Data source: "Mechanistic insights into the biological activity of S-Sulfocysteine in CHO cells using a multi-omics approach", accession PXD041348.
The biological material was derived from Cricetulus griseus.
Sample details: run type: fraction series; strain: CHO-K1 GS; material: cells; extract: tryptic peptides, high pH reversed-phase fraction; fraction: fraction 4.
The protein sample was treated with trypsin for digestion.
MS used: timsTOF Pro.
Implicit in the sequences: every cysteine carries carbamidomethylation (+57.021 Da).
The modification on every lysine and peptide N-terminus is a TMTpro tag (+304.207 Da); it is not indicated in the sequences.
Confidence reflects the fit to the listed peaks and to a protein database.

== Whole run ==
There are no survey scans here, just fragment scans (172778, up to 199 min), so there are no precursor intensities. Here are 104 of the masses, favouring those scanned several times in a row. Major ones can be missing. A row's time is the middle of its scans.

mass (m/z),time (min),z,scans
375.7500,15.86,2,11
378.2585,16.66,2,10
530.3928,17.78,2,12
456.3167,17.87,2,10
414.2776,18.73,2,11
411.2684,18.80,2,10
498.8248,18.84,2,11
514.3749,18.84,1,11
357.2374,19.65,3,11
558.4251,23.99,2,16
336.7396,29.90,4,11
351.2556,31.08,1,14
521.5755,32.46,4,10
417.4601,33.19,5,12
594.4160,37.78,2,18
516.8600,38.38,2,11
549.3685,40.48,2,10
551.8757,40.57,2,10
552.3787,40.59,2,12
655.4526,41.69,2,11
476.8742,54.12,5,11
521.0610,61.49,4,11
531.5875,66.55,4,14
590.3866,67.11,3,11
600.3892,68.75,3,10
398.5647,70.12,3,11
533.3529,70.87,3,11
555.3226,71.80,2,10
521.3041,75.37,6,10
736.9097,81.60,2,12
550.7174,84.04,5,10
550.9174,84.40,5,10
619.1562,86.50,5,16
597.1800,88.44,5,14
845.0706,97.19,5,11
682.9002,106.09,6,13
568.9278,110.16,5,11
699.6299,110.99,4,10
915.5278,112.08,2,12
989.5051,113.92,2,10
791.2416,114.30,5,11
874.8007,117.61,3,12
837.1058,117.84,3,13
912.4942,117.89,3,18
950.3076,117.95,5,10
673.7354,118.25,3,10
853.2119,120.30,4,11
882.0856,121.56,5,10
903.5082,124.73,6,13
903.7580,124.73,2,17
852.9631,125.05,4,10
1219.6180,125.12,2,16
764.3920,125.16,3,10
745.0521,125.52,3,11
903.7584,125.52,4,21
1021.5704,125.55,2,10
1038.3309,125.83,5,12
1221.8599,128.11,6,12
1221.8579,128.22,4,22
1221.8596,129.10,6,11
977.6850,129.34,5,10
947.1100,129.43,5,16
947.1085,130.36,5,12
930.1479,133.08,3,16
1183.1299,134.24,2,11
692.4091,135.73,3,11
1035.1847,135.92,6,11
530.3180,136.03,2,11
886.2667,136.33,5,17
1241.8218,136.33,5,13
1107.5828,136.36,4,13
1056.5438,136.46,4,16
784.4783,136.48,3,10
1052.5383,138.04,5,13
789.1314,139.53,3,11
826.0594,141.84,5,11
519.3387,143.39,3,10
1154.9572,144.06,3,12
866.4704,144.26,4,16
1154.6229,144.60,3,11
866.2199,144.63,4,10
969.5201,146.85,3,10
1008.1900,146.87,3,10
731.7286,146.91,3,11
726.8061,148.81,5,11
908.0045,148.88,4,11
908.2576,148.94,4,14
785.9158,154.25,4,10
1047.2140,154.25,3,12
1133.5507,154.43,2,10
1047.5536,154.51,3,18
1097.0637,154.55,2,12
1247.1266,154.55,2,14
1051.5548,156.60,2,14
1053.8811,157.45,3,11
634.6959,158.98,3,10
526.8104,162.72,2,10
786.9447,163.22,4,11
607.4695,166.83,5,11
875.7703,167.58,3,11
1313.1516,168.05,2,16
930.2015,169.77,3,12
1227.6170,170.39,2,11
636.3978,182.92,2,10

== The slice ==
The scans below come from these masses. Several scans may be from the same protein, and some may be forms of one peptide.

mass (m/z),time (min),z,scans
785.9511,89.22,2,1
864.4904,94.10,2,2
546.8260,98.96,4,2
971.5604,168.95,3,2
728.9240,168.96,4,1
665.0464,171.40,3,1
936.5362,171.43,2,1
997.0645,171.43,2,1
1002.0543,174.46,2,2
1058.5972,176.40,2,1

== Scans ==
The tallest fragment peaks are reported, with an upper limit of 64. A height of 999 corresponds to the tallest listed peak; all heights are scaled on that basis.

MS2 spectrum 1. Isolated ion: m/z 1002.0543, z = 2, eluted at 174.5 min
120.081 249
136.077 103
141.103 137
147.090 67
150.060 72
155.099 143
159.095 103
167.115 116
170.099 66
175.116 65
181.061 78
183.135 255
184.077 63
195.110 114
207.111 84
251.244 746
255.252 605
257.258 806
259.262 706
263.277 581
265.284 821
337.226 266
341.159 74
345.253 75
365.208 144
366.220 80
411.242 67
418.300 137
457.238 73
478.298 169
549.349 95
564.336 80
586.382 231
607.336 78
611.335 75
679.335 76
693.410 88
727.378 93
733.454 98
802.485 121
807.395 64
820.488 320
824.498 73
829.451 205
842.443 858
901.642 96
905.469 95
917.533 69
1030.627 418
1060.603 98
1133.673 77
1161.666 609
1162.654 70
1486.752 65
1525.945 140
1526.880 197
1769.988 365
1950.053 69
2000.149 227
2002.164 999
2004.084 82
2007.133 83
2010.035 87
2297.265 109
Assignment: LPAFSPLMPPAVISQM
Confidence: very high, 99%
Protein: ADP-ribosylation factor-binding protein GGA2 isoform X4 (LOC100754853, A0A8C2MHD1)
What each peak is: 120.081 is Imm-F, 150.060 is y1+, 418.300 is b1+, 586.382 is b3+, 727.378 is y7-H2O+, 733.454 is b4+, 802.485 is b5-H2O+, 820.488 is b5+, 842.443 is y8+, 917.533 is b6+, 1030.627 is b7+, 1133.673 is a8+, 1161.666 is b8+

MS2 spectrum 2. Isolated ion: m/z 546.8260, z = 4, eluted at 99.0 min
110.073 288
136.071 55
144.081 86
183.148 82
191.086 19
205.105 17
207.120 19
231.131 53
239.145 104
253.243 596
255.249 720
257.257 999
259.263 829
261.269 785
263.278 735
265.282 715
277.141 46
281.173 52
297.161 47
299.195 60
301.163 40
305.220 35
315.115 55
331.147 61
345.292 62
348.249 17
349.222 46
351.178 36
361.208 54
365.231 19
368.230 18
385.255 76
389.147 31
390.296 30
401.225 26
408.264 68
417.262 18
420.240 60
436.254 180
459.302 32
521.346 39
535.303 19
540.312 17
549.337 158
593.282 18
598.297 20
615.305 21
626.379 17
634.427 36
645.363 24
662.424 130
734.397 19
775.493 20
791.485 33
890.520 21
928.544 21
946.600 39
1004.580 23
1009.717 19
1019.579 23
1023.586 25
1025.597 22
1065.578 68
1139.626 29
Assignment: MLLLDNPHKEPLR
Confidence: high, 90%
Protein: ADP-ribosylation factor-binding protein GGA2 isoform X4 (LOC100754853, A0A8C2MHD1)
What each peak is: 110.073 is Imm-H, 368.230 is y3-NH3+, 385.255 is y3+, 408.264 is a1+, 436.254 is b1+, 521.346 is a2+, 549.337 is b2+, 634.427 is a3+, 662.424 is b3+, 775.493 is b4+, 890.520 is b5+, 946.600 is y5+, 1004.580 is b6+

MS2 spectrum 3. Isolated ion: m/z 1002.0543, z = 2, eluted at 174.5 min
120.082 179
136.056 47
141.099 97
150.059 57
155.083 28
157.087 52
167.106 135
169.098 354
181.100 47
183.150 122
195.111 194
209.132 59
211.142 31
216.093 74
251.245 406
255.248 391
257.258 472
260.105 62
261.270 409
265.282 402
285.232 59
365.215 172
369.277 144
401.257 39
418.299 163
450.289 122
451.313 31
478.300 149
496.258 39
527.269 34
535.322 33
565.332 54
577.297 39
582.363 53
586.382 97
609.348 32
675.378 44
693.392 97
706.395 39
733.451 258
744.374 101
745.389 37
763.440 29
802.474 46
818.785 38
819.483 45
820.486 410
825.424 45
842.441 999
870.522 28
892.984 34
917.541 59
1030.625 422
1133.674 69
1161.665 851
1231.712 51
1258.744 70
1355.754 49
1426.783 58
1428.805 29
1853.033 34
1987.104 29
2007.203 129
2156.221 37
The same precursor as scan 1 and at about the same time. Recurring here: scan 1's b3+, b4+, b5+, b6+, b7+, b8+, y1+ and y8+.
Assignment: LPAFSPLMPPAVISQM
Confidence: very high, 99%
Protein: ADP-ribosylation factor-binding protein GGA2 isoform X4 (LOC100754853, A0A8C2MHD1)
What each peak is: 120.082 is Imm-F, 150.059 is y1+, 169.098 is int PA, 183.150 is int PL-CO, 195.111 is int PP, 211.142 is int PL, 260.105 is y2-H2O+, 365.215 is int PPAV, 418.299 is b1+, 478.300 is int PPAVI, 565.332 is int PPAVIS, 577.297 is y5+, 586.382 is b3+, 733.451 is b4+, 745.389 is y7+, 802.474 is b5-H2O+, 820.486 is b5+, 825.424 is y8-NH3+, 842.441 is y8+, 917.541 is b6+, 1030.625 is b7+, 1133.674 is a8+, 1161.665 is b8+, 1258.744 is b9+, 1355.754 is b10+, 1426.783 is b11+

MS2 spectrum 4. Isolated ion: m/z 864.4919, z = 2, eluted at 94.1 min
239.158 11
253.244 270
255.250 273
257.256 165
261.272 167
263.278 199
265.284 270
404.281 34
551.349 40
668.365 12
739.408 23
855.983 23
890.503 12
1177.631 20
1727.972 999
Assignment: VFPNQVACGK
Confidence: high, 90%
Protein: ADP-ribosylation factor-binding protein GGA2 isoform X4 (LOC100754853, A0A8C2MHD1)
What each peak is: 404.281 is b1+, 551.349 is b2+, 668.365 is y3+, 739.408 is y4+, 855.983 is prec-NH3++, 890.503 is b5+, 1177.631 is y8+, 1727.972 is prec+

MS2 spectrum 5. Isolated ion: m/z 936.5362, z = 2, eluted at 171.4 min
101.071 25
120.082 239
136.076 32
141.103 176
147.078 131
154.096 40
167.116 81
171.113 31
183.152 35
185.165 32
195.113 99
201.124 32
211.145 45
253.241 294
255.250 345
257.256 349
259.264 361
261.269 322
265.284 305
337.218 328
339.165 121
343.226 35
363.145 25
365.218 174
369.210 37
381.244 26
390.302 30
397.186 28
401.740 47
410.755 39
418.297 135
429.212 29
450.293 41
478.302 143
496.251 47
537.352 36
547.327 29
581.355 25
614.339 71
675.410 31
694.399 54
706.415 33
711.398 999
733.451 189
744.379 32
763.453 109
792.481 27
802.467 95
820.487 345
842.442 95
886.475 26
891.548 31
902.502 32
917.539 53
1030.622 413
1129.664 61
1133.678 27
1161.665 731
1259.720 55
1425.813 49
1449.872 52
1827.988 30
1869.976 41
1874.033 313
Relative to scan 1, this peptide measures about 131.04 Da lighter. Shared peaks include that scan's b1+, b4+, b5+, b6+, b7+ and b8+. Moved by the same mass: that scan's y8+ to 711.398 (y7+ here).
Assignment: LPAFSPLMPPAVISQ
Confidence: very high, 99%
Protein: ADP-ribosylation factor-binding protein GGA2 isoform X4 (LOC100754853, A0A8C2MHD1)
What each peak is: 101.071 is Imm-Q, 120.082 is Imm-F, 147.078 is y1+, 167.116 is int PP-CO, 171.113 is int AV, 195.113 is int PP, 201.124 is int IS, 211.145 is int PL, 365.218 is int PPAV, 390.302 is a1+, 397.186 is int MPPA, 418.297 is b1+, 429.212 is int SPLM, 478.302 is int PPAVI, 711.398 is y7+, 733.451 is b4+, 802.467 is b5-H2O+, 820.487 is b5+, 842.442 is y8+, 917.539 is b6+, 1030.622 is b7+, 1161.665 is b8+

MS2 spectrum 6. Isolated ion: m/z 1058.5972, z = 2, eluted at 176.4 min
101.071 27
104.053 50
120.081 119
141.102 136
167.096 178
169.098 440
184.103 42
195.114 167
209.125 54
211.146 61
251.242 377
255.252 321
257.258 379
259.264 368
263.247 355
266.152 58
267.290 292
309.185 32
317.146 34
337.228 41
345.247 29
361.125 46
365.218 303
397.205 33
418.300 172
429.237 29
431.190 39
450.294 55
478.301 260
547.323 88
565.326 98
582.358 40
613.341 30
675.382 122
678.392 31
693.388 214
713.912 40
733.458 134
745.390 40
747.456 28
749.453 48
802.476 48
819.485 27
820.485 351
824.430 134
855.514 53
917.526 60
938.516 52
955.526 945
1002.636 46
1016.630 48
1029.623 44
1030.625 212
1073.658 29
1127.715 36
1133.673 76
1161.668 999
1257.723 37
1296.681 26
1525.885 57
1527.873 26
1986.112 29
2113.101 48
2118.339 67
Compared with scan 1, this peptide measures about 113.09 Da heavier. The peaks in common include scan 1's b1+, b4+, b5+, b6+, b7+ and b8+. Shifted by that mass: that scan's y8+ to 955.526 (y9+ here).
Assignment: LPAFSPLMPPAVISQML
Confidence: high, 85%
Protein: ADP-ribosylation factor-binding protein GGA2 isoform X4 (LOC100754853, A0A8C2MHD1)
What each peak is: 101.071 is Imm-Q, 104.053 is Imm-M, 120.081 is Imm-F, 266.152 is int PPA, 365.218 is int PPAV, 418.300 is b1+, 478.301 is int PPAVI, 733.458 is b4+, 802.476 is b5-H2O+, 820.485 is b5+, 917.526 is b6+, 938.516 is y9-NH3+, 955.526 is y9+, 1002.636 is a7+, 1030.625 is b7+, 1133.673 is a8+, 1161.668 is b8+, 1296.681 is y12+, 1525.885 is b12+

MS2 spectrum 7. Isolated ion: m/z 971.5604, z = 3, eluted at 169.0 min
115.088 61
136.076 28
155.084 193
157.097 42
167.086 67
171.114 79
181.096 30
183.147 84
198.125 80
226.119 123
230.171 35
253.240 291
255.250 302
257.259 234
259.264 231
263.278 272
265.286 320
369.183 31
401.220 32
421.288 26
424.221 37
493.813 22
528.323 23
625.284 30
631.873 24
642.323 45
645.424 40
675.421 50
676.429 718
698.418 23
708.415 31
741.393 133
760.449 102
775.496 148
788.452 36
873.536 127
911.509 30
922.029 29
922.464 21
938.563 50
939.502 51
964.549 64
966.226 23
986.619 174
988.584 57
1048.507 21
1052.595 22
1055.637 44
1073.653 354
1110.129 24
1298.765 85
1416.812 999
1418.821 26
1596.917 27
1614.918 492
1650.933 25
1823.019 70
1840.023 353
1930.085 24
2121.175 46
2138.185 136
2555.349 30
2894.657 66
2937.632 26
Assignment: NLLDLLSPQPTPGPLNYVPQK
Confidence: very high, 99%
Protein: ADP-ribosylation factor-binding protein GGA2 isoform X4 (LOC100754853, A0A8C2MHD1)
What each peak is: 136.076 is Imm-Y, 198.125 is int PQ-CO, 226.119 is int PQ, 424.221 is int PQPT, 631.873 is y8++, 642.323 is int PGPLNY, 645.424 is b3+, 676.429 is y3+, 760.449 is b4+, 775.496 is y4+, 873.536 is b5+, 911.509 is y14-H2O++, 938.563 is y5+, 986.619 is b6+, 1052.595 is y6+, 1055.637 is b7-H2O+, 1073.653 is b7+, 1298.765 is b9+, 1416.812 is y10+, 1596.917 is y12-H2O+, 1614.918 is y12+, 1650.933 is b13+, 1823.019 is y14-NH3+, 1840.023 is y14+, 2121.175 is b17-NH3+, 2138.185 is b17+

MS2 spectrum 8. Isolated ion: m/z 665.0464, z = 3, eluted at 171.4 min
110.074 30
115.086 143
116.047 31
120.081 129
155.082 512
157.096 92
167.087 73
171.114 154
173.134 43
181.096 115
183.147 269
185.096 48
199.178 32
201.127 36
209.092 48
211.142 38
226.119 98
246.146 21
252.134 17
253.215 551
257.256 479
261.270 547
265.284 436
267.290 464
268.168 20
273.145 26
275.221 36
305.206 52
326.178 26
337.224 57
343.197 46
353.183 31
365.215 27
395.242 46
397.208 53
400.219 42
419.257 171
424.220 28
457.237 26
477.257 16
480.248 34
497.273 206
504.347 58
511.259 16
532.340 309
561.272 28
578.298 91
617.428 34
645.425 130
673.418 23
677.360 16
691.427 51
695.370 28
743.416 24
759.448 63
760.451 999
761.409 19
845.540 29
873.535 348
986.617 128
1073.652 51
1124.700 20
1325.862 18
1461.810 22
Against scan 7, this peptide measures about 919.54 Da lighter. Shared peaks include scan 7's b3+, b4+, b5+, b6+ and b7+. Moved by the same mass: scan 7's y10+ to 497.273 (y5+ here), y12+ to 695.370 (y7+ here).
Assignment: NLLDLLSPQPTPGPLN
Confidence: very high, 99%
Protein: ADP-ribosylation factor-binding protein GGA2 isoform X4 (LOC100754853, A0A8C2MHD1)
What each peak is: 246.146 is y2+, 252.134 is int PGP, 343.197 is y3+, 353.183 is int PTPG, 365.215 is int PGPL, 400.219 is y4+, 419.257 is b1+, 424.220 is int PQPT, 480.248 is y5-NH3+, 497.273 is y5+, 504.347 is a2+, 532.340 is b2+, 617.428 is a3+, 645.425 is b3+, 677.360 is y7-H2O+, 695.370 is y7+, 760.451 is b4+, 845.540 is a5+, 873.535 is b5+, 986.617 is b6+, 1073.652 is b7+

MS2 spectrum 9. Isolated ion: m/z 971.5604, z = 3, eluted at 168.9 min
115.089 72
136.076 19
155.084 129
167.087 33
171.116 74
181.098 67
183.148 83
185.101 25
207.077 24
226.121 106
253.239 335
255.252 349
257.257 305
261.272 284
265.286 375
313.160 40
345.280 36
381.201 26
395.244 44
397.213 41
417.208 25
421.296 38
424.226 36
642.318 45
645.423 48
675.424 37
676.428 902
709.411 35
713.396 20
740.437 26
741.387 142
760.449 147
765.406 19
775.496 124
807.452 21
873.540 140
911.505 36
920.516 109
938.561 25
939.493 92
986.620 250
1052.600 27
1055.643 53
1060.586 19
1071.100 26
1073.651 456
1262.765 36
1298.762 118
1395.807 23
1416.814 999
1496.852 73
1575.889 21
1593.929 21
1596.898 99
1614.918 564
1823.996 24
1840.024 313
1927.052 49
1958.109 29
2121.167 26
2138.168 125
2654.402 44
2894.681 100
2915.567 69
Same precursor as scan 7 and at about the same time. Shared peaks include scan 7's b17+, y3+, y4+, y5+, y6+, y10+, y12+ and y14+.
Assignment: NLLDLLSPQPTPGPLNYVPQK
Confidence: very high, 99%
Protein: ADP-ribosylation factor-binding protein GGA2 isoform X4 (LOC100754853, A0A8C2MHD1)
What each peak is: 136.076 is Imm-Y, 645.423 is b3+, 676.428 is y3+, 760.449 is b4+, 775.496 is y4+, 873.540 is b5+, 911.505 is y14-H2O++, 920.516 is y14++, 938.561 is y5+, 986.620 is b6+, 1052.600 is y6+, 1055.643 is b7-H2O+, 1073.651 is b7+, 1298.762 is b9+, 1395.807 is b10+, 1416.814 is y10+, 1496.852 is b11+, 1575.889 is b12-H2O+, 1593.929 is b12+, 1596.898 is y12-H2O+, 1614.918 is y12+, 1840.024 is y14+, 1927.052 is y15+, 1958.109 is b16-NH3+, 2121.167 is b17-NH3+, 2138.168 is b17+

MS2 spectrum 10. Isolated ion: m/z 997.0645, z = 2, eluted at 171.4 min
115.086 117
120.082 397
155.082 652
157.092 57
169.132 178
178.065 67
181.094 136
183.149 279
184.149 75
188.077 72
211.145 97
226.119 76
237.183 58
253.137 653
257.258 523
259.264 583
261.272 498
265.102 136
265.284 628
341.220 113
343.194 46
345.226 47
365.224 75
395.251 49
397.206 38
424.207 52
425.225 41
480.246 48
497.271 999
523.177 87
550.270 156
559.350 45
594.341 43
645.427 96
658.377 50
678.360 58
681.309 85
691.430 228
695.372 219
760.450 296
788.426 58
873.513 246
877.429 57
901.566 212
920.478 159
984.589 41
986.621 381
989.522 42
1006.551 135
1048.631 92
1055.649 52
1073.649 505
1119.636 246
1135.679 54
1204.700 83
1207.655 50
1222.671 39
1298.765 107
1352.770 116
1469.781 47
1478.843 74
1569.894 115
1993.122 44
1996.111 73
Same neutral mass as scan 8, at another charge and at about the same time. The peaks in common include scan 8's b3+, b4+, b6+, b7+, y3+, y5+ and y7+.
Assignment: NLLDLLSPQPTPGPLN
Confidence: moderate, 75%
Protein: ADP-ribosylation factor-binding protein GGA2 isoform X4 (LOC100754853, A0A8C2MHD1), if the peptide is right
What each peak is: 343.194 is y3+, 480.246 is y5-NH3+, 497.271 is y5+, 645.427 is b3+, 695.372 is y7+, 760.450 is b4+, 920.478 is y9+, 986.621 is b6+, 1055.649 is b7-H2O+, 1073.649 is b7+, 1298.765 is b9+, 1478.843 is b11-H2O+, 1993.122 is prec+

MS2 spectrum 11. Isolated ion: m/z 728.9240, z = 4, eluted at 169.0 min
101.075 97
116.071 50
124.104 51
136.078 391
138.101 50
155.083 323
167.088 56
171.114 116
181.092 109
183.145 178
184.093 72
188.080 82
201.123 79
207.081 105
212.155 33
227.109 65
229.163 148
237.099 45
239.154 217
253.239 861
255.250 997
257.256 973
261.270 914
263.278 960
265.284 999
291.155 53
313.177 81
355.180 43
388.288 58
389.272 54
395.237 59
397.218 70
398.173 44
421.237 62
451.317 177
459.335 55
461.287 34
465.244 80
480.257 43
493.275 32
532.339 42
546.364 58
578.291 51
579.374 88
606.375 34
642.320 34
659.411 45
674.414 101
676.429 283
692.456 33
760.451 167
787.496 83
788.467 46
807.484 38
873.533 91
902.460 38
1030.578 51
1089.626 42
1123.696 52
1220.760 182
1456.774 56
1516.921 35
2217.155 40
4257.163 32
Same neutral mass as scan 7, in a different charge state and at about the same time. The peaks in common include scan 7's b4+, b5+ and y3+.
Assignment: NLLDLLSPQPTPGPLNYVPQK
Confidence: high, 90%
Protein: ADP-ribosylation factor-binding protein GGA2 isoform X4 (LOC100754853, A0A8C2MHD1)
What each peak is: 451.317 is y1+, 532.339 is b2+, 579.374 is y2+, 676.429 is y3+, 760.451 is b4+, 873.533 is b5+

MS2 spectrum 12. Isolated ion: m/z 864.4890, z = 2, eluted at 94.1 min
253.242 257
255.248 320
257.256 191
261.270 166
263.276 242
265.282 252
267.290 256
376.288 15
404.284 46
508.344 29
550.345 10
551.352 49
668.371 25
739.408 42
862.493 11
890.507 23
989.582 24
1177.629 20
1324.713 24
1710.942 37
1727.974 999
The same precursor as scan 4 and at about the same time. Recurring here: scan 4's b1+, b2+, b5+, y3+, y4+ and y8+.
Assignment: VFPNQVACGK
Confidence: high, 90%
Protein: ADP-ribosylation factor-binding protein GGA2 isoform X4 (LOC100754853, A0A8C2MHD1)
What each peak is: 376.288 is a1+, 404.284 is b1+, 508.344 is y2+, 551.352 is b2+, 668.371 is y3+, 739.408 is y4+, 890.507 is b5+, 989.582 is b6+, 1177.629 is y8+, 1324.713 is y9+, 1727.974 is prec+

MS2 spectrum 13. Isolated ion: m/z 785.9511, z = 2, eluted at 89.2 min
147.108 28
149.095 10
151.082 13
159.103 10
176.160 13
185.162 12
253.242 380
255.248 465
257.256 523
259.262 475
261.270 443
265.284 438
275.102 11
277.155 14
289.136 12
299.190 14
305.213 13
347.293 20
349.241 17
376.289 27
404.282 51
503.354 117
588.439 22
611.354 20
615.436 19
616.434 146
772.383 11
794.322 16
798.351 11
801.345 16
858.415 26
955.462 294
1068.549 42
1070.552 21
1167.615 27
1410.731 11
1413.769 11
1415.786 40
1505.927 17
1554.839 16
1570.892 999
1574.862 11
Assignment: VVIPSCCK
Confidence: very high, 99%
Protein: ADP-ribosylation factor-binding protein GGA2 isoform X4 (LOC100754853, A0A8C2MHD1)
What each peak is: 305.213 is whole tag, 376.289 is a1+, 404.282 is b1+, 503.354 is b2+, 588.439 is a3+, 611.354 is y2+, 616.434 is b3+, 858.415 is y4+, 955.462 is y5+, 1068.549 is y6+, 1167.615 is y7+, 1570.892 is prec+

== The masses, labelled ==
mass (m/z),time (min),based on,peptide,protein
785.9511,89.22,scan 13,VVIPSCCK,ADP-ribosylation factor-binding protein GGA2 isoform X4 (A0A8C2MHD1)
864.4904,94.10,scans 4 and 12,VFPNQVACGK,ADP-ribosylation factor-binding protein GGA2 isoform X4 (A0A8C2MHD1)
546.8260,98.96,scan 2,MLLLDNPHKEPLR,ADP-ribosylation factor-binding protein GGA2 isoform X4 (A0A8C2MHD1)
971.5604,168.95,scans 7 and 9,NLLDLLSPQPTPGPLNYVPQK,ADP-ribosylation factor-binding protein GGA2 isoform X4 (A0A8C2MHD1)
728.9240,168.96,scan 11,NLLDLLSPQPTPGPLNYVPQK,ADP-ribosylation factor-binding protein GGA2 isoform X4 (A0A8C2MHD1)
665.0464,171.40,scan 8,NLLDLLSPQPTPGPLN,ADP-ribosylation factor-binding protein GGA2 isoform X4 (A0A8C2MHD1)
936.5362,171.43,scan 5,LPAFSPLMPPAVISQ,ADP-ribosylation factor-binding protein GGA2 isoform X4 (A0A8C2MHD1)
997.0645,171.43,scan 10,NLLDLLSPQPTPGPLN (uncertain),"ADP-ribosylation factor-binding protein GGA2 isoform X4 (A0A8C2MHD1), if the peptide is right"
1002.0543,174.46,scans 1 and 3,LPAFSPLMPPAVISQM,ADP-ribosylation factor-binding protein GGA2 isoform X4 (A0A8C2MHD1)
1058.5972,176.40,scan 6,LPAFSPLMPPAVISQML,ADP-ribosylation factor-binding protein GGA2 isoform X4 (A0A8C2MHD1)

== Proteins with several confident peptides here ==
- Scans 1, 2, 3, 4, 5, 6, 7, 8, 9, 11, 12 and 13: 8 peptides of ADP-ribosylation factor-binding protein GGA2 isoform X4 (LOC100754853, A0A8C2MHD1). These scans cover residues 339-348, 379-386, 409-429 and 546-573 of its 605 residues. Scan 10 may belong here too.